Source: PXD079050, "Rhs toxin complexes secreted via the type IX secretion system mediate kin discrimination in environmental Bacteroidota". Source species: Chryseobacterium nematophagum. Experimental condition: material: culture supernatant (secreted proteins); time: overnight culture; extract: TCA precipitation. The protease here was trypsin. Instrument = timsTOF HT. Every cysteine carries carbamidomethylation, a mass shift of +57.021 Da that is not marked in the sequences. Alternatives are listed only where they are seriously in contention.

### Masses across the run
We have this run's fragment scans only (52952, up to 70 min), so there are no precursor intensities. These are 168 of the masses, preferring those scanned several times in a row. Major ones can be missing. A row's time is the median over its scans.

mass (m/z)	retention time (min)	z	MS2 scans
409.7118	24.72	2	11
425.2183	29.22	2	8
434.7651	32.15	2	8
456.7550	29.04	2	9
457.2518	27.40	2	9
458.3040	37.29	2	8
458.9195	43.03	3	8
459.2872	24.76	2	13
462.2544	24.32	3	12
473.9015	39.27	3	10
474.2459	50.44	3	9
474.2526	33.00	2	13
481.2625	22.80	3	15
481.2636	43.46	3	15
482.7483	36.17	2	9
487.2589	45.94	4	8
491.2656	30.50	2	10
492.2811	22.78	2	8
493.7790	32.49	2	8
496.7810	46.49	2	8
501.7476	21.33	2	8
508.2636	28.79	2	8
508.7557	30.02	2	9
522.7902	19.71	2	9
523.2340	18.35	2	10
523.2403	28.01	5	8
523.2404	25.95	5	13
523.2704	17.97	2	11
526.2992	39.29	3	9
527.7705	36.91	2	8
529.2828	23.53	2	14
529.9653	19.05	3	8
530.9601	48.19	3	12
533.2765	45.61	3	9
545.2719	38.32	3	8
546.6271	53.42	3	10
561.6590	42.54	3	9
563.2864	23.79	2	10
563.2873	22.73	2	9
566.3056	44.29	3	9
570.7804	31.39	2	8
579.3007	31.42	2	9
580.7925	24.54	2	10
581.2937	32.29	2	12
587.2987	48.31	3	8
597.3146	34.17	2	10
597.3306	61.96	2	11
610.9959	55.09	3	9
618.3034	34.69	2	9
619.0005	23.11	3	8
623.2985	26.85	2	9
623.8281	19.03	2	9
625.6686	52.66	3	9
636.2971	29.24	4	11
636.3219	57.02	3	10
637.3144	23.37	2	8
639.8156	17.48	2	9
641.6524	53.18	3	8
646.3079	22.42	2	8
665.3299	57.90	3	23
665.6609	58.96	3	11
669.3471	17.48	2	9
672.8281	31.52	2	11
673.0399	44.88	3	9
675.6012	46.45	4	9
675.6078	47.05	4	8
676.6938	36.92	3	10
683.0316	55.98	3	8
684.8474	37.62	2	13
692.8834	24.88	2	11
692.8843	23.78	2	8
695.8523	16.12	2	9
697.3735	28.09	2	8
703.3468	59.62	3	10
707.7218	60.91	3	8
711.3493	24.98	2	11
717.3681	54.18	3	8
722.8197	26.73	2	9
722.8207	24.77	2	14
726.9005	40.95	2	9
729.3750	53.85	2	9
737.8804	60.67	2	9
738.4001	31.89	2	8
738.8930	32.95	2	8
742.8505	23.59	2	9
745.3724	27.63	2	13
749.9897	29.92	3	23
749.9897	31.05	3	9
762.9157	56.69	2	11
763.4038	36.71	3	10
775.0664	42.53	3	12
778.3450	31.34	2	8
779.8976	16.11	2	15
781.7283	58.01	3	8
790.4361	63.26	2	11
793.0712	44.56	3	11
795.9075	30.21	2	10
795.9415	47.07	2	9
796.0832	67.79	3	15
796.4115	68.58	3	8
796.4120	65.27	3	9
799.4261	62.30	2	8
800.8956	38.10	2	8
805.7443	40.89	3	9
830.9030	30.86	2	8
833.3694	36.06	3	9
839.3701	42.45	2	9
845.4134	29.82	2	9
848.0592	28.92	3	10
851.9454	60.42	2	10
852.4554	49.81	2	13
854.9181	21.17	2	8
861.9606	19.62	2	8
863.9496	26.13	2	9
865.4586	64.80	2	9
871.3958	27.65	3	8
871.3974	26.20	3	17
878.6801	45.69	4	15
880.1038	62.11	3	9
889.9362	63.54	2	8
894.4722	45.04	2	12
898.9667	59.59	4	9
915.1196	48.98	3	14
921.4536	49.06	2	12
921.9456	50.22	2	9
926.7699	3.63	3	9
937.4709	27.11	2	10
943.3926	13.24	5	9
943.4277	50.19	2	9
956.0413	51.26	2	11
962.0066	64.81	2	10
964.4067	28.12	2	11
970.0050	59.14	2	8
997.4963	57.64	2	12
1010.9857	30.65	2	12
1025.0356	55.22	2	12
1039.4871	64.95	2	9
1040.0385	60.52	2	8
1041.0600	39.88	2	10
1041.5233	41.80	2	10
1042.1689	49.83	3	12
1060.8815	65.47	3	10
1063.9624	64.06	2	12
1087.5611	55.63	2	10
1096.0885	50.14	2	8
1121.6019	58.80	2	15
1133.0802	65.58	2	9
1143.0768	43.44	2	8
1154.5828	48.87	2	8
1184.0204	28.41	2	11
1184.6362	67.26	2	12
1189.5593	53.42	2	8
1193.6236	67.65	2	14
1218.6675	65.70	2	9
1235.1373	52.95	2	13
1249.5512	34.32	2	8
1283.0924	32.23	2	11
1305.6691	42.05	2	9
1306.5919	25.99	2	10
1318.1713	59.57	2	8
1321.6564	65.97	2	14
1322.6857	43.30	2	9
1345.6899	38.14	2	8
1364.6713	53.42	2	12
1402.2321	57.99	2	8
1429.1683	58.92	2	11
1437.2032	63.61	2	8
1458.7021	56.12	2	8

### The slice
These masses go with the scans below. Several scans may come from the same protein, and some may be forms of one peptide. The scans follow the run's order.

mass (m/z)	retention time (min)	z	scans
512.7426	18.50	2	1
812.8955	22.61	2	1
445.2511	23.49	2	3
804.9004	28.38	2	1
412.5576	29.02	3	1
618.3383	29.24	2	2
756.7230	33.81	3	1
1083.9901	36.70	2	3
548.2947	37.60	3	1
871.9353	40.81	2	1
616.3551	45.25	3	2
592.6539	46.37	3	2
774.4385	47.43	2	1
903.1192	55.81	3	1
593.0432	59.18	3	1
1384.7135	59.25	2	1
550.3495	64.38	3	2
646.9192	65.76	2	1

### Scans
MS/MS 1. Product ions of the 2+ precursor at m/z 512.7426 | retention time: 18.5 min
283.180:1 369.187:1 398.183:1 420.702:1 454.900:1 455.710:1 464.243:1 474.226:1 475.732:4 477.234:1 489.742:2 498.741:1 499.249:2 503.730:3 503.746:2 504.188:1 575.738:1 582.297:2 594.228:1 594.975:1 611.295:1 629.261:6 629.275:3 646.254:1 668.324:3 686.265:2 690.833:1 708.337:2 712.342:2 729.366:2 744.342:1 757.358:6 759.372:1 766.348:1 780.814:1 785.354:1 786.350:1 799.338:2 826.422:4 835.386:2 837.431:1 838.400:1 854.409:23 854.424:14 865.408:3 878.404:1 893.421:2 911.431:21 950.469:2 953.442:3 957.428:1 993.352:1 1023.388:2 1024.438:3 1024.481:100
Plausible peptides: no reliable match

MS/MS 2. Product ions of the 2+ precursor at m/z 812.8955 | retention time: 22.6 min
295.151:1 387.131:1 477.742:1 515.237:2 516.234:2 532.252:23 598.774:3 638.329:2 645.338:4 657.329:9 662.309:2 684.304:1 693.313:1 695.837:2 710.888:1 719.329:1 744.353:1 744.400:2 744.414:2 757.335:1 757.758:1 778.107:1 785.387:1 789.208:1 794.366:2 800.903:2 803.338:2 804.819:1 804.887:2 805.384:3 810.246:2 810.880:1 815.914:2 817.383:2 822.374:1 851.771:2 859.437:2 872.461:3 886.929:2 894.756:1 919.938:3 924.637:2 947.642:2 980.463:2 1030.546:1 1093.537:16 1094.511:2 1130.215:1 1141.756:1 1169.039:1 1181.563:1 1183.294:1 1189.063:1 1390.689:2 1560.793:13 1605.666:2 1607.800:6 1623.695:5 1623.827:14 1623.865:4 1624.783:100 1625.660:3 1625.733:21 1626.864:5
Plausible peptides:
  YADKM[Oxidation]QQVIPCQK (prob. 99%)
Protein: Periplasmic heavy metal sensor (D1631_03330, A0A3M7TC51)
Peak labels:
295.151 1 ?
387.131 1 ?
477.742 1 ?
515.237 2 y4-NH3+
516.234 2 ?
532.252 23 y4+
598.774 3 ?
638.329 2 y10++
645.338 4 y5+
657.329 9 ?
662.309 2 ?
684.304 1 ?
693.313 1 ?
695.837 2 y11++
710.888 1 ?
719.329 1 ?
744.353 1 ?
744.400 2 ?
744.414 2 y6+
757.335 1 ?
757.758 1 ?
778.107 1 ?
785.387 1 ?
789.208 1 ?
794.366 2 ?
800.903 2 ?
803.338 2 ?
804.819 1 ?
804.887 2 ?
805.384 3 ?
810.246 2 ?
810.880 1 ?
815.914 2 ?
817.383 2 b7-CH4SO+
822.374 1 ?
851.771 2 ?
859.437 2 ?
872.461 3 y7+
886.929 2 ?
894.756 1 ?
919.938 3 ?
924.637 2 ?
947.642 2 ?
980.463 2 b8+
1030.546 1 ?
1093.537 16 b9+
1094.511 2 ?
1130.215 1 ?
1141.756 1 ?
1169.039 1 ?
1181.563 1 ?
1183.294 1 ?
1189.063 1 ?
1390.689 2 y11+
1560.793 13 ?
1605.666 2 ?
1607.800 6 ?
1623.695 5 ?
1623.827 14 ?
1623.865 4 ?
1624.783 100 p+
1625.660 3 ?
1625.733 21 ?
1626.864 5 ?

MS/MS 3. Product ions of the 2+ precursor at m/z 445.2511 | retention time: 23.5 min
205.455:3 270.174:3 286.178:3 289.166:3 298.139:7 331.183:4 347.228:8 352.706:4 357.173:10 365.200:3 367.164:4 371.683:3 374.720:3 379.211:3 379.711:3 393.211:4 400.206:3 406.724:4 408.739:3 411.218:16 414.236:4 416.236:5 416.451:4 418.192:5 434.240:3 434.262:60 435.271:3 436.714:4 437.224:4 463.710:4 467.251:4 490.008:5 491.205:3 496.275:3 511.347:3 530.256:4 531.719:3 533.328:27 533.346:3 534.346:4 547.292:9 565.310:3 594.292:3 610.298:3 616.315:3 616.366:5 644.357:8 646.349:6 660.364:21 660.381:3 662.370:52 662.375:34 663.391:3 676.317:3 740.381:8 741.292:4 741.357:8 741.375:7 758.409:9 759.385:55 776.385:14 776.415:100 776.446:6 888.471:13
Plausible peptides:
  LNEVSSIK (prob. 98%)
Protein: TonB-dependent receptor (D1632_01795, A0A3M7LGM1)
Peak labels:
205.455 3 ?
270.174 3 ?
286.178 3 ?
289.166 3 ?
298.139 7 ?
331.183 4 ?
347.228 8 y3+
352.706 4 ?
357.173 10 b3+
365.200 3 ?
367.164 4 ?
371.683 3 ?
374.720 3 ?
379.211 3 ?
379.711 3 y7-H2O++
393.211 4 ?
400.206 3 ?
406.724 4 ?
408.739 3 ?
411.218 16 ?
414.236 4 ?
416.236 5 ?
416.451 4 ?
418.192 5 ?
434.240 3 ?
434.262 60 y4+
435.271 3 ?
436.714 4 ?
437.224 4 ?
463.710 4 ?
467.251 4 ?
490.008 5 ?
491.205 3 ?
496.275 3 ?
511.347 3 ?
530.256 4 ?
531.719 3 ?
533.328 27 y5+
533.346 3 ?
534.346 4 ?
547.292 9 ?
565.310 3 ?
594.292 3 ?
610.298 3 ?
616.315 3 ?
616.366 5 ?
644.357 8 y6-H2O+
646.349 6 ?
660.364 21 ?
660.381 3 ?
662.370 52 y6+
662.375 34 ?
663.391 3 ?
676.317 3 ?
740.381 8 ?
741.292 4 ?
741.357 8 ?
741.375 7 ?
758.409 9 y7-H2O+
759.385 55 y7-NH3+
776.385 14 ?
776.415 100 y7+
776.446 6 ?
888.471 13 ?

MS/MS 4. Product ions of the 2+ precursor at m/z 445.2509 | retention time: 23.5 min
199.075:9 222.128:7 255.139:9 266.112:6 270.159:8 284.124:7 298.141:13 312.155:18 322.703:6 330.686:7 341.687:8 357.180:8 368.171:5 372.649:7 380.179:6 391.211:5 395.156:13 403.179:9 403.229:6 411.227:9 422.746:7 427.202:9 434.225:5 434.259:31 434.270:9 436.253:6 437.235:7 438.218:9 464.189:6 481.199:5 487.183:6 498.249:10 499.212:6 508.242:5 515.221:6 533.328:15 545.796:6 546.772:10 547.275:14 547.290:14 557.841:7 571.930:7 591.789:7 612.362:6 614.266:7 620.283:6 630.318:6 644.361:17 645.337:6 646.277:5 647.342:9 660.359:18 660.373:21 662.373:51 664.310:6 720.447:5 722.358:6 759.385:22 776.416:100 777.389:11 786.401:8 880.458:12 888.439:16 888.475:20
The same precursor as scan 3 and at about the same time. Recurring here: scan 3's b3+, y4+, y5+, y6+ and y7+.
Plausible peptides:
  LNEVSSIK (prob. 90%)
Protein: TonB-dependent receptor (D1632_01795, A0A3M7LGM1)
Peak labels:
199.075 9 ?
222.128 7 ?
255.139 9 ?
266.112 6 ?
270.159 8 ?
284.124 7 ?
298.141 13 ?
312.155 18 ?
322.703 6 ?
330.686 7 ?
341.687 8 ?
357.180 8 b3+
368.171 5 ?
372.649 7 ?
380.179 6 ?
391.211 5 ?
395.156 13 ?
403.179 9 ?
403.229 6 ?
411.227 9 ?
422.746 7 ?
427.202 9 ?
434.225 5 ?
434.259 31 y4+
434.270 9 ?
436.253 6 p-H2O++
437.235 7 ?
438.218 9 ?
464.189 6 ?
481.199 5 ?
487.183 6 ?
498.249 10 ?
499.212 6 ?
508.242 5 ?
515.221 6 ?
533.328 15 y5+
545.796 6 ?
546.772 10 ?
547.275 14 ?
547.290 14 ?
557.841 7 ?
571.930 7 ?
591.789 7 ?
612.362 6 ?
614.266 7 ?
620.283 6 ?
630.318 6 b6+
644.361 17 y6-H2O+
645.337 6 y6-NH3+
646.277 5 ?
647.342 9 ?
660.359 18 ?
660.373 21 ?
662.373 51 y6+
664.310 6 ?
720.447 5 ?
722.358 6 ?
759.385 22 y7-NH3+
776.416 100 y7+
777.389 11 ?
786.401 8 ?
880.458 12 ?
888.439 16 ?
888.475 20 ?

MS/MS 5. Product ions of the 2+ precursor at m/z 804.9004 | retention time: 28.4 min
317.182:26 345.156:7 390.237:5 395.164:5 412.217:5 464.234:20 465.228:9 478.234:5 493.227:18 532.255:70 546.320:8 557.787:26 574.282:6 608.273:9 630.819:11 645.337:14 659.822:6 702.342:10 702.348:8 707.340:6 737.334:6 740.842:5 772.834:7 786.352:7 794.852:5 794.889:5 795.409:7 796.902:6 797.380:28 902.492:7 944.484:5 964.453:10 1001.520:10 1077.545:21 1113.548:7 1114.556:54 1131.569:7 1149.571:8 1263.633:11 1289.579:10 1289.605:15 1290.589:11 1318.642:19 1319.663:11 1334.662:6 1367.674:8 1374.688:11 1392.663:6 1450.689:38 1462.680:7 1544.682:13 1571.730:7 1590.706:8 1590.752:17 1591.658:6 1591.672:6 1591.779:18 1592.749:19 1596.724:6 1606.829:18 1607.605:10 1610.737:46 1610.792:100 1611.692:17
Relative to scan 2, the neutral mass is about 15.99 Da lighter. Recurring here: scan 2's y4+ and y5+. Shifted by that mass: scan 2's b8+ to 964.453, b9+ to 1077.545, y11+ to 1374.688.
Plausible peptides:
  YADKMQQVIPCQK (prob. 99%)
Protein: Periplasmic heavy metal sensor (D1631_03330, A0A3M7TC51)
Peak labels:
317.182 26 ?
345.156 7 ?
390.237 5 ?
395.164 5 ?
412.217 5 ?
464.234 20 ?
465.228 9 ?
478.234 5 b4+
493.227 18 ?
532.255 70 y4+
546.320 8 ?
557.787 26 ?
574.282 6 ?
608.273 9 ?
630.819 11 ?
645.337 14 y5+
659.822 6 ?
702.342 10 ?
702.348 8 ?
707.340 6 ?
737.334 6 b6+
740.842 5 ?
772.834 7 ?
786.352 7 ?
794.852 5 ?
794.889 5 ?
795.409 7 ?
796.902 6 ?
797.380 28 ?
902.492 7 ?
944.484 5 ?
964.453 10 b8+
1001.520 10 ?
1077.545 21 b9+
1113.548 7 ?
1114.556 54 y9-NH3+
1131.569 7 y9+
1149.571 8 ?
1263.633 11 ?
1289.579 10 ?
1289.605 15 ?
1290.589 11 ?
1318.642 19 ?
1319.663 11 ?
1334.662 6 ?
1367.674 8 ?
1374.688 11 y11+
1392.663 6 ?
1450.689 38 ?
1462.680 7 b12+
1544.682 13 ?
1571.730 7 ?
1590.706 8 ?
1590.752 17 ?
1591.658 6 ?
1591.672 6 ?
1591.779 18 ?
1592.749 19 ?
1596.724 6 ?
1606.829 18 ?
1607.605 10 ?
1610.737 46 ?
1610.792 100 ?
1611.692 17 ?

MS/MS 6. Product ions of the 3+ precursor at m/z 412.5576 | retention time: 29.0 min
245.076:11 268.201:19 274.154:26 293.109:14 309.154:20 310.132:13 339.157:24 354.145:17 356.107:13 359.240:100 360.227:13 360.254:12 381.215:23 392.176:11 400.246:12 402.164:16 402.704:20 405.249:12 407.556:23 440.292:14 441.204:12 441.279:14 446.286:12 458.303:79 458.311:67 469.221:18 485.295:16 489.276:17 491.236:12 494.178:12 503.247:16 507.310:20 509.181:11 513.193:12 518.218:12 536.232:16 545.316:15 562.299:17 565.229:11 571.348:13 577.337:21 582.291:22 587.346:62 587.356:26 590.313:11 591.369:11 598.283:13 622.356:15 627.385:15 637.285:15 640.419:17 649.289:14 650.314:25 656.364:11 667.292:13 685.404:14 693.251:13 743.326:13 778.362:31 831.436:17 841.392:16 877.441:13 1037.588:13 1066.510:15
Plausible peptides:
  EAFTSILDAIR (prob. 65%)
Protein: Glutamine synthetase type III (D1631_02470, A0A3M7TCB2), if the peptide is right
Peak labels:
245.076 11 ?
268.201 19 ?
274.154 26 ?
293.109 14 ?
309.154 20 ?
310.132 13 ?
339.157 24 ?
354.145 17 ?
356.107 13 ?
359.240 100 y3+
360.227 13 ?
360.254 12 ?
381.215 23 ?
392.176 11 ?
400.246 12 ?
402.164 16 ?
402.704 20 ?
405.249 12 ?
407.556 23 ?
440.292 14 ?
441.204 12 ?
441.279 14 ?
446.286 12 ?
458.303 79 ?
458.311 67 ?
469.221 18 ?
485.295 16 ?
489.276 17 ?
491.236 12 ?
494.178 12 ?
503.247 16 ?
507.310 20 ?
509.181 11 ?
513.193 12 ?
518.218 12 b5-H2O+
536.232 16 b5+
545.316 15 ?
562.299 17 ?
565.229 11 ?
571.348 13 ?
577.337 21 ?
582.291 22 ?
587.346 62 ?
587.356 26 y5+
590.313 11 ?
591.369 11 ?
598.283 13 ?
622.356 15 ?
627.385 15 ?
637.285 15 ?
640.419 17 ?
649.289 14 ?
650.314 25 ?
656.364 11 ?
667.292 13 ?
685.404 14 ?
693.251 13 ?
743.326 13 ?
778.362 31 ?
831.436 17 ?
841.392 16 ?
877.441 13 b8+
1037.588 13 ?
1066.510 15 ?

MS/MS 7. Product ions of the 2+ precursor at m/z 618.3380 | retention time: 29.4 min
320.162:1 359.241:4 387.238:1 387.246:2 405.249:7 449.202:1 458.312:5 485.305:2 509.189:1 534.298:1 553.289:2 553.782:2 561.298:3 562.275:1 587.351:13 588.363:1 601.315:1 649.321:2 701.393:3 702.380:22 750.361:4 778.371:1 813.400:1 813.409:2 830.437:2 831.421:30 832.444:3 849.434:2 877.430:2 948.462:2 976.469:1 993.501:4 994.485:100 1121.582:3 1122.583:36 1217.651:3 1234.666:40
Plausible peptides:
  EAFTSILDAIR (prob. 90%)
Protein: Glutamine synthetase type III (D1631_02470, A0A3M7TCB2)
Peak labels:
320.162 1 a3+
359.241 4 y3+
387.238 1 ?
387.246 2 ?
405.249 7 ?
449.202 1 b4+
458.312 5 ?
485.305 2 ?
509.189 1 ?
534.298 1 ?
553.289 2 ?
553.782 2 ?
561.298 3 ?
562.275 1 ?
587.351 13 y5+
588.363 1 ?
601.315 1 ?
649.321 2 b6+
701.393 3 ?
702.380 22 ?
750.361 4 ?
778.371 1 ?
813.400 1 ?
813.409 2 ?
830.437 2 ?
831.421 30 ?
832.444 3 ?
849.434 2 a8+
877.430 2 b8+
948.462 2 b9+
976.469 1 ?
993.501 4 ?
994.485 100 ?
1121.582 3 ?
1122.583 36 ?
1217.651 3 ?
1234.666 40 ?

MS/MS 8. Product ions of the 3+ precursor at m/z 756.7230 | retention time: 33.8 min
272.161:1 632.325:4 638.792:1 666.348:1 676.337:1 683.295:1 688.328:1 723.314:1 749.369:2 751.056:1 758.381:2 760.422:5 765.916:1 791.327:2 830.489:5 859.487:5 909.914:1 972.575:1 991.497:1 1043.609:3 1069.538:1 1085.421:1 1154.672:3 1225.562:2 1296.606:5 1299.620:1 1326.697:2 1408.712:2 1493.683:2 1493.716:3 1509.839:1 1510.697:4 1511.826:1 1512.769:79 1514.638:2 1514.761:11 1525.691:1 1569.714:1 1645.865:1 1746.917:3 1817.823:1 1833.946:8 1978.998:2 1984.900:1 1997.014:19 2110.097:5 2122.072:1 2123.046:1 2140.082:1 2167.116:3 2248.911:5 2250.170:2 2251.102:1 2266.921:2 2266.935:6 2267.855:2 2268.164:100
Plausible peptides:
  TGIYSTDKETEAIVKEEVQK (prob. 99%)
Protein: Multifunctional fusion protein (msrB, A0A3M7LAR2)
Peak labels:
272.161 1 b3+
632.325 4 y5+
638.792 1 ?
666.348 1 ?
676.337 1 ?
683.295 1 ?
688.328 1 ?
723.314 1 ?
749.369 2 ?
751.056 1 p-NH3+++
758.381 2 ?
760.422 5 y6+
765.916 1 ?
791.327 2 ?
830.489 5 ?
859.487 5 y7+
909.914 1 ?
972.575 1 y8+
991.497 1 ?
1043.609 3 y9+
1069.538 1 ?
1085.421 1 ?
1154.672 3 ?
1225.562 2 b11+
1296.606 5 b12+
1299.620 1 ?
1326.697 2 ?
1408.712 2 ?
1493.683 2 ?
1493.716 3 ?
1509.839 1 ?
1510.697 4 ?
1511.826 1 ?
1512.769 79 ?
1514.638 2 ?
1514.761 11 ?
1525.691 1 ?
1569.714 1 ?
1645.865 1 y14+
1746.917 3 y15+
1817.823 1 ?
1833.946 8 y16+
1978.998 2 y17-H2O+
1984.900 1 ?
1997.014 19 y17+
2110.097 5 y18+
2122.072 1 b19+
2123.046 1 ?
2140.082 1 ?
2167.116 3 y19+
2248.911 5 ?
2250.170 2 ?
2251.102 1 ?
2266.921 2 ?
2266.935 6 ?
2267.855 2 ?
2268.164 100 p+

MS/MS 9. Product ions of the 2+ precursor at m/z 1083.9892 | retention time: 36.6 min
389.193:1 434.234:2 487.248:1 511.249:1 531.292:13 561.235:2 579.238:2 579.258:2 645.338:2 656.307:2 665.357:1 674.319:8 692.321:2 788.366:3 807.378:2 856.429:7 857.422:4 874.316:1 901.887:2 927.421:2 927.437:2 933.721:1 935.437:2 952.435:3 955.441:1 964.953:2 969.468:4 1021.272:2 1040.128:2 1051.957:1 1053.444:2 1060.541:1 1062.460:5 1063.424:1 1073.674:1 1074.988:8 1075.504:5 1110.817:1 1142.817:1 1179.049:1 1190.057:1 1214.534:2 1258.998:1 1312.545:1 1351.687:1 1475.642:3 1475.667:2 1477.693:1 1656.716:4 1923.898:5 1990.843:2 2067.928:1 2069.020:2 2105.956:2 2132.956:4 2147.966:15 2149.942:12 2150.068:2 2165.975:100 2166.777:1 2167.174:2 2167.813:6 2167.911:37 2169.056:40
Plausible peptides:
  ENAYTINFEDNPNNPGTTR (prob. 90%)
Protein: TonB-dependent receptor (D1632_01795, A0A3M7LGM1)
Peak labels:
389.193 1 ?
434.234 2 y4+
487.248 1 ?
511.249 1 ?
531.292 13 y5+
561.235 2 b5-H2O+
579.238 2 b5+
579.258 2 ?
645.338 2 y6+
656.307 2 ?
665.357 1 ?
674.319 8 b6-H2O+
692.321 2 b6+
788.366 3 ?
807.378 2 ?
856.429 7 y8+
857.422 4 ?
874.316 1 ?
901.887 2 ?
927.421 2 ?
927.437 2 ?
933.721 1 ?
935.437 2 ?
952.435 3 ?
955.441 1 ?
964.953 2 ?
969.468 4 ?
1021.272 2 ?
1040.128 2 ?
1051.957 1 ?
1053.444 2 ?
1060.541 1 ?
1062.460 5 ?
1063.424 1 ?
1073.674 1 ?
1074.988 8 p-H2O++
1075.504 5 ?
1110.817 1 ?
1142.817 1 ?
1179.049 1 ?
1190.057 1 ?
1214.534 2 y11+
1258.998 1 ?
1312.545 1 ?
1351.687 1 ?
1475.642 3 y13+
1475.667 2 ?
1477.693 1 ?
1656.716 4 ?
1923.898 5 y17+
1990.843 2 ?
2067.928 1 ?
2069.020 2 ?
2105.956 2 ?
2132.956 4 ?
2147.966 15 ?
2149.942 12 ?
2150.068 2 ?
2165.975 100 ?
2166.777 1 ?
2167.174 2 ?
2167.813 6 ?
2167.911 37 ?
2169.056 40 ?

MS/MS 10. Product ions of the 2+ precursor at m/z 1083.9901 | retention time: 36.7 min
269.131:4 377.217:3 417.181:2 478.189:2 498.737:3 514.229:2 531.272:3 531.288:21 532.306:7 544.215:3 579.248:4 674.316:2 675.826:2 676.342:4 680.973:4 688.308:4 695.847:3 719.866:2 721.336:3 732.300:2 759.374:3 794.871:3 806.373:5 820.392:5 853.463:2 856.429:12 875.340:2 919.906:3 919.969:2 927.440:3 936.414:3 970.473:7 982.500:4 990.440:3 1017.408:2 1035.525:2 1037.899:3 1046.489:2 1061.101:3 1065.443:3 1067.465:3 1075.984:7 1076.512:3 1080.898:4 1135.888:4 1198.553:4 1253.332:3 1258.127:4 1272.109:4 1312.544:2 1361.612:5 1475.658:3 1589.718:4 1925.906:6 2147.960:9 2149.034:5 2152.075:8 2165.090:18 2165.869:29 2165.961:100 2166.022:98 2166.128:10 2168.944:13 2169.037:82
Same precursor as scan 9 and at about the same time. The peaks in common include that scan's b5+, y5+, y8+ and y13+.
Plausible peptides:
  ENAYTINFEDNPNNPGTTR (prob. 90%)
Protein: TonB-dependent receptor (D1632_01795, A0A3M7LGM1)
Peak labels:
269.131 4 ?
377.217 3 y3+
417.181 2 ?
478.189 2 b4+
498.737 3 ?
514.229 2 ?
531.272 3 ?
531.288 21 y5+
532.306 7 ?
544.215 3 ?
579.248 4 b5+
674.316 2 b6-H2O+
675.826 2 ?
676.342 4 ?
680.973 4 ?
688.308 4 ?
695.847 3 ?
719.866 2 ?
721.336 3 ?
732.300 2 ?
759.374 3 y7+
794.871 3 y14++
806.373 5 b7+
820.392 5 ?
853.463 2 ?
856.429 12 y8+
875.340 2 ?
919.906 3 ?
919.969 2 ?
927.440 3 ?
936.414 3 b8-NH3+
970.473 7 y9+
982.500 4 ?
990.440 3 ?
1017.408 2 ?
1035.525 2 ?
1037.899 3 ?
1046.489 2 ?
1061.101 3 ?
1065.443 3 b9-NH3+
1067.465 3 ?
1075.984 7 ?
1076.512 3 ?
1080.898 4 ?
1135.888 4 ?
1198.553 4 ?
1253.332 3 ?
1258.127 4 ?
1272.109 4 ?
1312.544 2 ?
1361.612 5 y12+
1475.658 3 y13+
1589.718 4 ?
1925.906 6 ?
2147.960 9 ?
2149.034 5 ?
2152.075 8 ?
2165.090 18 ?
2165.869 29 ?
2165.961 100 ?
2166.022 98 ?
2166.128 10 ?
2168.944 13 ?
2169.037 82 ?

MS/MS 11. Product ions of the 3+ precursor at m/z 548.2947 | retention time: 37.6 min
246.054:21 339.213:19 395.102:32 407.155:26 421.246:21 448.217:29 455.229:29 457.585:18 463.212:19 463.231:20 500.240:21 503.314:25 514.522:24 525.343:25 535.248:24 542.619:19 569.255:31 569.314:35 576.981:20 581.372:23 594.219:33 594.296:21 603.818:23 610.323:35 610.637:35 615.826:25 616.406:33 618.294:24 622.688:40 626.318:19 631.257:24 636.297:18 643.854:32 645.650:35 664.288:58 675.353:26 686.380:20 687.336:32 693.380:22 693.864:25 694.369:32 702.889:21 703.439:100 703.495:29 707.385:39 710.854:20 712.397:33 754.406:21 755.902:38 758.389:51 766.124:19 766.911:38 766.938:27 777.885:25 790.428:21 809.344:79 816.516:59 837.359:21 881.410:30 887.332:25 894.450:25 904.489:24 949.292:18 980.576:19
Plausible peptides:
  EKGYGEYISLLDKK (prob. 99%)
Protein: Multifunctional fusion protein (msrB, A0A3M7LAR2)
Peak labels:
246.054 21 ?
339.213 19 ?
395.102 32 ?
407.155 26 internal-GYGE
421.246 21 ?
448.217 29 ?
455.229 29 ?
457.585 18 ?
463.212 19 ?
463.231 20 ?
500.240 21 ?
503.314 25 y4+
514.522 24 ?
525.343 25 ?
535.248 24 b5+
542.619 19 p-NH3+++
569.255 31 ?
569.314 35 ?
576.981 20 ?
581.372 23 ?
594.219 33 ?
594.296 21 ?
603.818 23 ?
610.323 35 ?
610.637 35 ?
615.826 25 ?
616.406 33 y5+
618.294 24 ?
622.688 40 ?
626.318 19 ?
631.257 24 ?
636.297 18 a6+
643.854 32 ?
645.650 35 ?
664.288 58 b6+
675.353 26 ?
686.380 20 ?
687.336 32 ?
693.380 22 y12++
693.864 25 ?
694.369 32 ?
702.889 21 ?
703.439 100 y6+
703.495 29 ?
707.385 39 ?
710.854 20 ?
712.397 33 ?
754.406 21 ?
755.902 38 ?
758.389 51 ?
766.124 19 ?
766.911 38 ?
766.938 27 ?
777.885 25 ?
790.428 21 ?
809.344 79 b7-H2O+
816.516 59 y7+
837.359 21 ?
881.410 30 ?
887.332 25 ?
894.450 25 ?
904.489 24 ?
949.292 18 ?
980.576 19 ?

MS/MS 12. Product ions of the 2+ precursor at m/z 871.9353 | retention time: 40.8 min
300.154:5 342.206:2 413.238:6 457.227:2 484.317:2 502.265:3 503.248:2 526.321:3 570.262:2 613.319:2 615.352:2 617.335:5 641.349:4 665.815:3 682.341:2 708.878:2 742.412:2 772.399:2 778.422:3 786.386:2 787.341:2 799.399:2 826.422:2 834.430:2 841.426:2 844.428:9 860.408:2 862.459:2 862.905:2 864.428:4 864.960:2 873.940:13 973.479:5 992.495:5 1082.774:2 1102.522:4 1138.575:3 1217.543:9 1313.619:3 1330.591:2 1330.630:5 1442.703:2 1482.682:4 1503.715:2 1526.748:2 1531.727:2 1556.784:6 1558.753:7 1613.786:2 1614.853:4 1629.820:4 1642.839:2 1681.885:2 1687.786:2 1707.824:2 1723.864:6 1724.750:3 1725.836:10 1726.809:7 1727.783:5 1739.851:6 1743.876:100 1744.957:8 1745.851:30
Plausible peptides:
  AIDLIDEEPEWREK (prob. 99%)
Protein: Aminotransferase class I/II-fold pyridoxal phosphate-dependent enzyme (D1632_09715, A0A3M7LCV7)
Peak labels:
300.154 5 b3+
342.206 2 ?
413.238 6 b4+
457.227 2 ?
484.317 2 ?
502.265 3 ?
503.248 2 ?
526.321 3 b5+
570.262 2 ?
613.319 2 ?
615.352 2 ?
617.335 5 ?
641.349 4 b6+
665.815 3 y10++
682.341 2 ?
708.878 2 ?
742.412 2 ?
772.399 2 ?
778.422 3 ?
786.386 2 ?
787.341 2 ?
799.399 2 ?
826.422 2 y6-H2O+
834.430 2 ?
841.426 2 ?
844.428 9 y6+
860.408 2 ?
862.459 2 ?
862.905 2 ?
864.428 4 ?
864.960 2 ?
873.940 13 ?
973.479 5 y7+
992.495 5 ?
1082.774 2 ?
1102.522 4 y8+
1138.575 3 ?
1217.543 9 y9+
1313.619 3 ?
1330.591 2 ?
1330.630 5 y10+
1442.703 2 ?
1482.682 4 ?
1503.715 2 ?
1526.748 2 ?
1531.727 2 ?
1556.784 6 ?
1558.753 7 y12+
1613.786 2 ?
1614.853 4 ?
1629.820 4 ?
1642.839 2 ?
1681.885 2 ?
1687.786 2 ?
1707.824 2 ?
1723.864 6 ?
1724.750 3 ?
1725.836 10 ?
1726.809 7 ?
1727.783 5 ?
1739.851 6 ?
1743.876 100 ?
1744.957 8 ?
1745.851 30 ?

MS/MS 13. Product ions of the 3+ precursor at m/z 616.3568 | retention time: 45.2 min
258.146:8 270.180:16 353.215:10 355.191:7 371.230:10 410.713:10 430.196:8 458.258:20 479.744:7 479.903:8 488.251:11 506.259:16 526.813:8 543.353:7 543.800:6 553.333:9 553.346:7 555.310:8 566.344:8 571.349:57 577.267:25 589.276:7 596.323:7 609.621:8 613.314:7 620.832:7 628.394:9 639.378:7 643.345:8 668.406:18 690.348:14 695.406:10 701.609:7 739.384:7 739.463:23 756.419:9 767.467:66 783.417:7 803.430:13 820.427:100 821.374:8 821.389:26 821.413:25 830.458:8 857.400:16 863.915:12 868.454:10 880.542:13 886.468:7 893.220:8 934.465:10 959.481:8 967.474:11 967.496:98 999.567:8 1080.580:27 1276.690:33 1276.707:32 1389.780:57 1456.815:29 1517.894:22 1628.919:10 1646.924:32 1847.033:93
Plausible peptides:
  SIEKLPVLFGEKDIMK (prob. 99%)
Protein: TonB-dependent receptor (D1632_01795, A0A3M7LGM1)
Peak labels:
258.146 8 internal-EK
270.180 16 ?
353.215 10 ?
355.191 7 ?
371.230 10 internal-IEK
410.713 10 y7++
430.196 8 internal-GEKD
458.258 20 b4+
479.744 7 ?
479.903 8 ?
488.251 11 y4-H2O+
506.259 16 y4+
526.813 8 ?
543.353 7 a5+
543.800 6 ?
553.333 9 b5-H2O+
553.346 7 ?
555.310 8 ?
566.344 8 ?
571.349 57 b5+
577.267 25 ?
589.276 7 ?
596.323 7 ?
609.621 8 ?
613.314 7 ?
620.832 7 ?
628.394 9 ?
639.378 7 ?
643.345 8 internal-PVLFGE
668.406 18 b6+
690.348 14 ?
695.406 10 y12++
701.609 7 ?
739.384 7 ?
739.463 23 ?
756.419 9 ?
767.467 66 b7+
783.417 7 ?
803.430 13 ?
820.427 100 y7+
821.374 8 ?
821.389 26 ?
821.413 25 ?
830.458 8 ?
857.400 16 ?
863.915 12 ?
868.454 10 ?
880.542 13 b8+
886.468 7 ?
893.220 8 ?
934.465 10 ?
959.481 8 ?
967.474 11 ?
967.496 98 y8+
999.567 8 ?
1080.580 27 y9+
1276.690 33 y11+
1276.707 32 ?
1389.780 57 y12+
1456.815 29 b13+
1517.894 22 y13+
1628.919 10 y14-H2O+
1646.924 32 y14+
1847.033 93 p+

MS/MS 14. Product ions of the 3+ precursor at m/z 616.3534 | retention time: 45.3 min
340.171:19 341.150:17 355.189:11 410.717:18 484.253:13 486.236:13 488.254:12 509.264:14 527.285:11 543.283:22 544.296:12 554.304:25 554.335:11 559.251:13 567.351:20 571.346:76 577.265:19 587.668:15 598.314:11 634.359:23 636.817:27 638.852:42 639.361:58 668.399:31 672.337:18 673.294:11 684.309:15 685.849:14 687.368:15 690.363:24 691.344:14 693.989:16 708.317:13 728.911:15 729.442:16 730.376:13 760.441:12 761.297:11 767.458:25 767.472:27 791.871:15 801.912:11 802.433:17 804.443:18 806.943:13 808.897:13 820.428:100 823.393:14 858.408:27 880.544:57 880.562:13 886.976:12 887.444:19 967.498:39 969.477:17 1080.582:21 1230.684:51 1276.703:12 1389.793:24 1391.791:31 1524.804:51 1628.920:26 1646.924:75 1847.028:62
Same precursor as scan 13 and at about the same time. The peaks in common include scan 13's b8+, y7+, y7++, y8+, y9+, y11+, y12+ and y14+.
Plausible peptides:
  SIEKLPVLFGEKDIMK (prob. 99%)
Protein: TonB-dependent receptor (D1632_01795, A0A3M7LGM1)
Peak labels:
340.171 19 ?
341.150 17 ?
355.189 11 ?
410.717 18 y7++
484.253 13 y8++
486.236 13 ?
488.254 12 y4-H2O+
509.264 14 ?
527.285 11 ?
543.283 22 ?
544.296 12 ?
554.304 25 ?
554.335 11 ?
559.251 13 ?
567.351 20 ?
571.346 76 b5+
577.265 19 ?
587.668 15 ?
598.314 11 ?
634.359 23 y5+
636.817 27 ?
638.852 42 y11++
639.361 58 ?
668.399 31 b6+
672.337 18 ?
673.294 11 ?
684.309 15 ?
685.849 14 ?
687.368 15 ?
690.363 24 ?
691.344 14 ?
693.989 16 ?
708.317 13 ?
728.911 15 b13++
729.442 16 ?
730.376 13 ?
760.441 12 ?
761.297 11 ?
767.458 25 ?
767.472 27 b7+
791.871 15 ?
801.912 11 ?
802.433 17 ?
804.443 18 ?
806.943 13 ?
808.897 13 ?
820.428 100 y7+
823.393 14 ?
858.408 27 ?
880.544 57 b8+
880.562 13 ?
886.976 12 ?
887.444 19 ?
967.498 39 y8+
969.477 17 ?
1080.582 21 y9+
1230.684 51 ?
1276.703 12 y11+
1389.793 24 y12+
1391.791 31 ?
1524.804 51 ?
1628.920 26 y14-H2O+
1646.924 75 y14+
1847.028 62 ?

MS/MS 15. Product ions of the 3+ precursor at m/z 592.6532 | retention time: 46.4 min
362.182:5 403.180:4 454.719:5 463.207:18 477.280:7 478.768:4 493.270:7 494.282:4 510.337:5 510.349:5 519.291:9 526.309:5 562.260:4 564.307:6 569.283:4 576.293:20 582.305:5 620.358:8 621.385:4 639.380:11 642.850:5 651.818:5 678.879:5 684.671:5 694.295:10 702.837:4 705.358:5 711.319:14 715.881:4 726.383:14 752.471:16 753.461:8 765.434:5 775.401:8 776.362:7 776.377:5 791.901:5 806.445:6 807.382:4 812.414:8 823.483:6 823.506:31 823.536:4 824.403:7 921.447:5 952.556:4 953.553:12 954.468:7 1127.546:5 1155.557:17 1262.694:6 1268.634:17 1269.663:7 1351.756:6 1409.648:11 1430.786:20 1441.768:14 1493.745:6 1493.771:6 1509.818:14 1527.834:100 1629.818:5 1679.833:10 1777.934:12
Plausible peptides:
  TFPHNNLEALEHILK (prob. 99%)
Protein: Aminotransferase class I/II-fold pyridoxal phosphate-dependent enzyme (D1632_09715, A0A3M7LCV7)
Peak labels:
362.182 5 ?
403.180 4 ?
454.719 5 ?
463.207 18 internal-PHNN
477.280 7 ?
478.768 4 ?
493.270 7 ?
494.282 4 ?
510.337 5 y4+
510.349 5 ?
519.291 9 ?
526.309 5 ?
562.260 4 ?
564.307 6 ?
569.283 4 b10++
576.293 20 ?
582.305 5 ?
620.358 8 ?
621.385 4 ?
639.380 11 y5+
642.850 5 ?
651.818 5 ?
678.879 5 ?
684.671 5 ?
694.295 10 b6-NH3+
702.837 4 ?
705.358 5 ?
711.319 14 b6+
715.881 4 y12++
726.383 14 ?
752.471 16 y6+
753.461 8 ?
765.434 5 ?
775.401 8 ?
776.362 7 ?
776.377 5 ?
791.901 5 ?
806.445 6 ?
807.382 4 b7-NH3+
812.414 8 ?
823.483 6 ?
823.506 31 y7+
823.536 4 ?
824.403 7 b7+
921.447 5 ?
952.556 4 y8+
953.553 12 ?
954.468 7 ?
1127.546 5 ?
1155.557 17 ?
1262.694 6 ?
1268.634 17 ?
1269.663 7 ?
1351.756 6 ?
1409.648 11 ?
1430.786 20 y12+
1441.768 14 ?
1493.745 6 ?
1493.771 6 ?
1509.818 14 y13-H2O+
1527.834 100 y13+
1629.818 5 b14+
1679.833 10 ?
1777.934 12 ?

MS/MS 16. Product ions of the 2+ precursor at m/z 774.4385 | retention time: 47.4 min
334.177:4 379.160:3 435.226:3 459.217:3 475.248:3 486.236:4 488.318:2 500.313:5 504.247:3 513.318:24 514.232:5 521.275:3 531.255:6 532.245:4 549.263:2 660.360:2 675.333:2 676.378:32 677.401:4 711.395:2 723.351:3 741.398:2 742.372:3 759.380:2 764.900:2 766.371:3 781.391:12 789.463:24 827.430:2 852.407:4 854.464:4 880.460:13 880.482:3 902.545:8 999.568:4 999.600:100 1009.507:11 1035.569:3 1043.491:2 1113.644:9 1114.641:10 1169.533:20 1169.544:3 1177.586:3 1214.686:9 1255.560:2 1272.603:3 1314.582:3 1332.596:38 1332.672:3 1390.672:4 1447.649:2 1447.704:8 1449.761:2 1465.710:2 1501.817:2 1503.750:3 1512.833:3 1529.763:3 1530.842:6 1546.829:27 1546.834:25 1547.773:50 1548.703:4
Plausible peptides:
  GIYTNPILYPAVAR (prob. 99%)
Protein: Aminotransferase class I/II-fold pyridoxal phosphate-dependent enzyme (D1632_09715, A0A3M7LCV7)
Peak labels:
334.177 4 b3+
379.160 3 internal-YTN
435.226 3 b4+
459.217 3 ?
475.248 3 ?
486.236 4 ?
488.318 2 ?
500.313 5 ?
504.247 3 ?
513.318 24 y5+
514.232 5 ?
521.275 3 a5+
531.255 6 b5-H2O+
532.245 4 b5-NH3+
549.263 2 b5+
660.360 2 ?
675.333 2 ?
676.378 32 y6+
677.401 4 ?
711.395 2 ?
723.351 3 ?
741.398 2 b7-H2O+
742.372 3 b7-NH3+
759.380 2 ?
764.900 2 ?
766.371 3 ?
781.391 12 ?
789.463 24 y7+
827.430 2 ?
852.407 4 ?
854.464 4 b8-H2O+
880.460 13 ?
880.482 3 ?
902.545 8 y8+
999.568 4 ?
999.600 100 y9+
1009.507 11 ?
1035.569 3 b9+
1043.491 2 ?
1113.644 9 y10+
1114.641 10 y10+ iso1
1169.533 20 ?
1169.544 3 ?
1177.586 3 ?
1214.686 9 y11+
1255.560 2 ?
1272.603 3 ?
1314.582 3 ?
1332.596 38 ?
1332.672 3 ?
1390.672 4 ?
1447.649 2 ?
1447.704 8 ?
1449.761 2 ?
1465.710 2 ?
1501.817 2 ?
1503.750 3 ?
1512.833 3 ?
1529.763 3 ?
1530.842 6 ?
1546.829 27 ?
1546.834 25 ?
1547.773 50 ?
1548.703 4 ?

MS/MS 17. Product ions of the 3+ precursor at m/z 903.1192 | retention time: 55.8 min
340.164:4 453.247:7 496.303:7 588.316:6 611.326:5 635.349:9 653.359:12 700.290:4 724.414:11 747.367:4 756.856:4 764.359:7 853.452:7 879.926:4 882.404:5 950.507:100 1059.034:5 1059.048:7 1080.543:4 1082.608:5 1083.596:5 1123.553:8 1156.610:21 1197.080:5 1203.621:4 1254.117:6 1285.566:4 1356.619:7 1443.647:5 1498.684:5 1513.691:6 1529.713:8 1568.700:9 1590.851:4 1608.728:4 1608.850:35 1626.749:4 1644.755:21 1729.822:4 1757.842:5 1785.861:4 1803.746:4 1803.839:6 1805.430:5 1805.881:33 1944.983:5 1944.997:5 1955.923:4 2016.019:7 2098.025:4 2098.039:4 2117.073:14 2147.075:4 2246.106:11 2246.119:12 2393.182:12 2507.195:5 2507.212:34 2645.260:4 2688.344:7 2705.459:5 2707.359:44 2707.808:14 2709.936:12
Plausible peptides:
  SINFETATFKDFENIPELDIAHR (prob. 99%)
Protein: Aminotransferase class I/II-fold pyridoxal phosphate-dependent enzyme (D1632_09715, A0A3M7LCV7)
Peak labels:
340.164 4 ?
453.247 7 ?
496.303 7 y4+
588.316 6 ?
611.326 5 y5+
635.349 9 ?
653.359 12 ?
700.290 4 ?
724.414 11 y6+
747.367 4 ?
756.856 4 b13-H2O++
764.359 7 ?
853.452 7 y7+
879.926 4 ?
882.404 5 ?
950.507 100 y8+
1059.034 5 y18++
1059.048 7 ?
1080.543 4 ?
1082.608 5 ?
1083.596 5 ?
1123.553 8 y19++
1156.610 21 ?
1197.080 5 y20++
1203.621 4 ?
1254.117 6 y21++
1285.566 4 ?
1356.619 7 ?
1443.647 5 ?
1498.684 5 ?
1513.691 6 b13-NH3+
1529.713 8 ?
1568.700 9 ?
1590.851 4 ?
1608.728 4 ?
1608.850 35 ?
1626.749 4 b14-H2O+
1644.755 21 b14+
1729.822 4 ?
1757.842 5 b15+
1785.861 4 ?
1803.746 4 ?
1803.839 6 ?
1805.430 5 ?
1805.881 33 ?
1944.983 5 y16+
1944.997 5 ?
1955.923 4 ?
2016.019 7 y17+
2098.025 4 ?
2098.039 4 ?
2117.073 14 y18+
2147.075 4 ?
2246.106 11 y19+
2246.119 12 ?
2393.182 12 y20+
2507.195 5 ?
2507.212 34 y21+
2645.260 4 ?
2688.344 7 ?
2705.459 5 ?
2707.359 44 ?
2707.808 14 ?
2709.936 12 ?

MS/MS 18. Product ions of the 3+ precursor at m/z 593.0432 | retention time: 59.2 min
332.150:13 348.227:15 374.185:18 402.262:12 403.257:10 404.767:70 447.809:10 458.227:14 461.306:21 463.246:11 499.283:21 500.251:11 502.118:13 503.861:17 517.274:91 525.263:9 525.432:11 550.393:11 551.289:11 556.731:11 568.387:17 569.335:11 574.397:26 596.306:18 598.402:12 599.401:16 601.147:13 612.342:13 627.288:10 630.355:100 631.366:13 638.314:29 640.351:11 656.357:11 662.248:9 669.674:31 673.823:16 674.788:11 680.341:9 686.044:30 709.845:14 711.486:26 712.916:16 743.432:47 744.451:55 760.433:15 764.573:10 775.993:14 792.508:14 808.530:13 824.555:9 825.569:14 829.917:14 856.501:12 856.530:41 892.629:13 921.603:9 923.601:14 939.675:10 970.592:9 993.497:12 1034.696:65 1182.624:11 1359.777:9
Plausible peptides:
  KVEKIPLIIILDNIR (prob. 90%)
Protein: TrmH family RNA methyltransferase (D1632_02485, A0A3M7LDQ1)
Peak labels:
332.150 13 ?
348.227 15 b6++
374.185 18 ?
402.262 12 ?
403.257 10 ?
404.767 70 b7++
447.809 10 ?
458.227 14 ?
461.306 21 b8++
463.246 11 ?
499.283 21 ?
500.251 11 y4-NH3+
502.118 13 ?
503.861 17 ?
517.274 91 y4+
525.263 9 ?
525.432 11 ?
550.393 11 internal-PLIII
551.289 11 ?
556.731 11 ?
568.387 17 ?
569.335 11 ?
574.397 26 b10++
596.306 18 ?
598.402 12 b5+
599.401 16 ?
601.147 13 ?
612.342 13 y5-H2O+
627.288 10 ?
630.355 100 y5+
631.366 13 ?
638.314 29 ?
640.351 11 ?
656.357 11 ?
662.248 9 ?
669.674 31 ?
673.823 16 ?
674.788 11 ?
680.341 9 ?
686.044 30 ?
709.845 14 ?
711.486 26 ?
712.916 16 ?
743.432 47 y6+
744.451 55 ?
760.433 15 ?
764.573 10 ?
775.993 14 ?
792.508 14 ?
808.530 13 b7+
824.555 9 ?
825.569 14 ?
829.917 14 ?
856.501 12 ?
856.530 41 y7+
892.629 13 ?
921.603 9 b8+
923.601 14 ?
939.675 10 ?
970.592 9 ?
993.497 12 ?
1034.696 65 b9+
1182.624 11 ?
1359.777 9 ?

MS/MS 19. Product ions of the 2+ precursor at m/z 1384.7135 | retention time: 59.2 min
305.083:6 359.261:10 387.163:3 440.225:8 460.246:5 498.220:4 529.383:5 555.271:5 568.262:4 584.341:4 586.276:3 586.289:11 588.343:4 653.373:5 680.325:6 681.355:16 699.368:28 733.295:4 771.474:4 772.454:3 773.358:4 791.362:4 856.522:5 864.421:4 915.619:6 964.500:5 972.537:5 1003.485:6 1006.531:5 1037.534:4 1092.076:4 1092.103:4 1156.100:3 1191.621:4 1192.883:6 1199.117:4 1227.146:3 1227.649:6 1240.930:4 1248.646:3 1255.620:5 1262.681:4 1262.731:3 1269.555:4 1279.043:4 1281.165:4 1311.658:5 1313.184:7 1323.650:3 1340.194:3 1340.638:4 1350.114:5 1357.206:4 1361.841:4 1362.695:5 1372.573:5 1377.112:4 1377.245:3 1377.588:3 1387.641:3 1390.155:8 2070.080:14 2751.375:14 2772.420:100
Plausible peptides:
  TVDAAQLPFTFGEEFTKDNQGLVLK (prob. 90%)
Protein: Uncharacterized protein (D1631_00710, A0A3M7TK86)
Peak labels:
305.083 6 ?
359.261 10 y3+
387.163 3 ?
440.225 8 ?
460.246 5 ?
498.220 4 ?
529.383 5 ?
555.271 5 ?
568.262 4 b6-H2O+
584.341 4 ?
586.276 3 ?
586.289 11 b6+
588.343 4 ?
653.373 5 ?
680.325 6 ?
681.355 16 b7-H2O+
699.368 28 b7+
733.295 4 ?
771.474 4 y7+
772.454 3 ?
773.358 4 ?
791.362 4 ?
856.522 5 ?
864.421 4 ?
915.619 6 ?
964.500 5 ?
972.537 5 ?
1003.485 6 ?
1006.531 5 ?
1037.534 4 ?
1092.076 4 y19++
1092.103 4 ?
1156.100 3 y20++
1191.621 4 b11+
1192.883 6 ?
1199.117 4 ?
1227.146 3 y22++
1227.649 6 y22++ iso1
1240.930 4 ?
1248.646 3 b12+
1255.620 5 ?
1262.681 4 ?
1262.731 3 y11+
1269.555 4 ?
1279.043 4 ?
1281.165 4 ?
1311.658 5 b24++
1313.184 7 ?
1323.650 3 ?
1340.194 3 ?
1340.638 4 ?
1350.114 5 ?
1357.206 4 ?
1361.841 4 ?
1362.695 5 ?
1372.573 5 ?
1377.112 4 ?
1377.245 3 ?
1377.588 3 ?
1387.641 3 ?
1390.155 8 ?
2070.080 14 y18+
2751.375 14 ?
2772.420 100 ?

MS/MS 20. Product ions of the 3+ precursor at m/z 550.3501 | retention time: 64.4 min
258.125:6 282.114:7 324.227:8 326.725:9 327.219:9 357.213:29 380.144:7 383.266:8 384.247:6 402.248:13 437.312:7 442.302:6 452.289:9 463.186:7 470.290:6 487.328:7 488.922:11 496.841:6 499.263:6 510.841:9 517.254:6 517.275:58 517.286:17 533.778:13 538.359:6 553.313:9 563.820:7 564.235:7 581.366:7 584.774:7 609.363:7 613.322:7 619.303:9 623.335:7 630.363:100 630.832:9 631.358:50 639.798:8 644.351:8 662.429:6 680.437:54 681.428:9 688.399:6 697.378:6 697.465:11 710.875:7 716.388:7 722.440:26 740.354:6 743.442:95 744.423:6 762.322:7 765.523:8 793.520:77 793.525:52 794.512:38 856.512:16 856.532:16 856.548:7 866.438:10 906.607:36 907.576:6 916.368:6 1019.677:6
Relative to scan 18, the neutral mass is about 128.08 Da lighter. Recurring here: that scan's y4+, y5+, y6+ and y7+. Moved by the same mass: that scan's b7+ to 680.437 (b6+ here), b8+ to 793.520 (b7+ here), b9+ to 906.607 (b8+ here).
Plausible peptides:
  VEKIPLIIILDNIR (prob. 99%)
Protein: TrmH family RNA methyltransferase (D1632_02485, A0A3M7LDQ1)
Peak labels:
258.125 6 ?
282.114 7 ?
324.227 8 ?
326.725 9 ?
327.219 9 ?
357.213 29 b3+
380.144 7 ?
383.266 8 ?
384.247 6 ?
402.248 13 y3+
437.312 7 internal-IPLI
442.302 6 ?
452.289 9 b4-H2O+
463.186 7 ?
470.290 6 ?
487.328 7 ?
488.922 11 ?
496.841 6 ?
499.263 6 y4-H2O+
510.841 9 ?
517.254 6 ?
517.275 58 y4+
517.286 17 ?
533.778 13 ?
538.359 6 ?
553.313 9 ?
563.820 7 ?
564.235 7 ?
581.366 7 y10-H2O++
584.774 7 ?
609.363 7 ?
613.322 7 ?
619.303 9 ?
623.335 7 ?
630.363 100 y5+
630.832 9 ?
631.358 50 ?
639.798 8 ?
644.351 8 ?
662.429 6 b6-H2O+
680.437 54 b6+
681.428 9 b12++
688.399 6 ?
697.378 6 ?
697.465 11 ?
710.875 7 ?
716.388 7 ?
722.440 26 ?
740.354 6 ?
743.442 95 y6+
744.423 6 ?
762.322 7 ?
765.523 8 a7+
793.520 77 b7+
793.525 52 ?
794.512 38 ?
856.512 16 ?
856.532 16 y7+
856.548 7 ?
866.438 10 ?
906.607 36 b8+
907.576 6 ?
916.368 6 ?
1019.677 6 b9+

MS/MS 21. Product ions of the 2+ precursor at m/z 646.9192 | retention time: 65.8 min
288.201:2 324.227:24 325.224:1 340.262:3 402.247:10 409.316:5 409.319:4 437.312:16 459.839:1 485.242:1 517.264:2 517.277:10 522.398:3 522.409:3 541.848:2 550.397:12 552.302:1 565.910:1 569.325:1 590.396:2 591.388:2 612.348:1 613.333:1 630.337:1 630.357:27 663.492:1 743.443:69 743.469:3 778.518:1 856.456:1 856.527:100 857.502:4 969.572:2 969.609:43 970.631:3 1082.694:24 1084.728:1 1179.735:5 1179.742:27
Against scan 20, the neutral mass is about 356.20 Da lighter. The peaks in common include that scan's y3+, y4+, y5+, y6+ and y7+. Moved by the same mass: scan 20's b6+ to 324.227 (b3+ here), b7+ to 437.312 (b4+ here), b8+ to 550.397 (b5+ here).
Plausible peptides:
  IPLIIILDNIR (prob. 99%)
Protein: TrmH family RNA methyltransferase (D1632_02485, A0A3M7LDQ1)
Peak labels:
288.201 2 y2+
324.227 24 b3+
325.224 1 ?
340.262 3 internal-LII
402.247 10 y3+
409.316 5 a4+
409.319 4 ?
437.312 16 b4+
459.839 1 ?
485.242 1 ?
517.264 2 ?
517.277 10 y4+
522.398 3 a5+
522.409 3 ?
541.848 2 y9++
550.397 12 b5+
552.302 1 ?
565.910 1 ?
569.325 1 ?
590.396 2 ?
591.388 2 ?
612.348 1 y5-H2O+
613.333 1 y5-NH3+
630.337 1 ?
630.357 27 y5+
663.492 1 b6+
743.443 69 y6+
743.469 3 ?
778.518 1 ?
856.456 1 ?
856.527 100 y7+
857.502 4 ?
969.572 2 ?
969.609 43 y8+
970.631 3 ?
1082.694 24 y9+
1084.728 1 ?
1179.735 5 ?
1179.742 27 y10+

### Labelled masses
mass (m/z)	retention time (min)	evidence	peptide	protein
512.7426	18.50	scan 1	unassigned	-
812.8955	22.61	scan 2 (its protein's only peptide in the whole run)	YADKM[Oxidation]QQVIPCQK	Periplasmic heavy metal sensor (A0A3M7TC51) (rests on one peptide)
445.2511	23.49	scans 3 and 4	LNEVSSIK	TonB-dependent receptor (A0A3M7LGM1)
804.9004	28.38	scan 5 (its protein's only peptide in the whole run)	YADKMQQVIPCQK	Periplasmic heavy metal sensor (A0A3M7TC51) (rests on one peptide)
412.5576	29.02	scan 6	EAFTSILDAIR (uncertain)	Glutamine synthetase type III (A0A3M7TCB2), if the peptide is right
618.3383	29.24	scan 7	EAFTSILDAIR	Glutamine synthetase type III (A0A3M7TCB2)
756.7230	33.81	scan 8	TGIYSTDKETEAIVKEEVQK	msrB
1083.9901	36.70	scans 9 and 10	ENAYTINFEDNPNNPGTTR	TonB-dependent receptor (A0A3M7LGM1)
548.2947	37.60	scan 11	EKGYGEYISLLDKK	msrB
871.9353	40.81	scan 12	AIDLIDEEPEWREK	Aminotransferase class I/II-fold pyridoxal phosphate-dependent enzyme (A0A3M7LCV7)
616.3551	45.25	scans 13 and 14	SIEKLPVLFGEKDIMK	TonB-dependent receptor (A0A3M7LGM1)
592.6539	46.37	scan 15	TFPHNNLEALEHILK	Aminotransferase class I/II-fold pyridoxal phosphate-dependent enzyme (A0A3M7LCV7)
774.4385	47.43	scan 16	GIYTNPILYPAVAR	Aminotransferase class I/II-fold pyridoxal phosphate-dependent enzyme (A0A3M7LCV7)
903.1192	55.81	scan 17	SINFETATFKDFENIPELDIAHR	Aminotransferase class I/II-fold pyridoxal phosphate-dependent enzyme (A0A3M7LCV7)
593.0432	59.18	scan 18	KVEKIPLIIILDNIR	TrmH family RNA methyltransferase (A0A3M7LDQ1)
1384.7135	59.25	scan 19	TVDAAQLPFTFGEEFTKDNQGLVLK	Uncharacterized protein (A0A3M7TK86)
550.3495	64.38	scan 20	VEKIPLIIILDNIR	TrmH family RNA methyltransferase (A0A3M7LDQ1)
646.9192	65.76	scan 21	IPLIIILDNIR	TrmH family RNA methyltransferase (A0A3M7LDQ1)

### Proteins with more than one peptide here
- Scans 3, 4, 9, 10, 13 and 14: 3 peptides of TonB-dependent receptor (D1632_01795, A0A3M7LGM1). These scans cover residues 139-154, 502-509 and 738-756 of its 775 residues.
- Scans 8 and 11: 2 peptides of Multifunctional fusion protein (msrB, A0A3M7LAR2). These scans cover residues 141-160 and 353-366 of its 366 residues.
- Scans 12, 15, 16 and 17: 4 peptides of Aminotransferase class I/II-fold pyridoxal phosphate-dependent enzyme (D1632_09715, A0A3M7LCV7). These scans cover residues 2-24, 174-188, 307-320 and 368-381 of its 418 residues.
- Scans 18, 20 and 21: 3 peptides of TrmH family RNA methyltransferase (D1632_02485, A0A3M7LDQ1). These scans cover residues 20-34 of its 176 residues.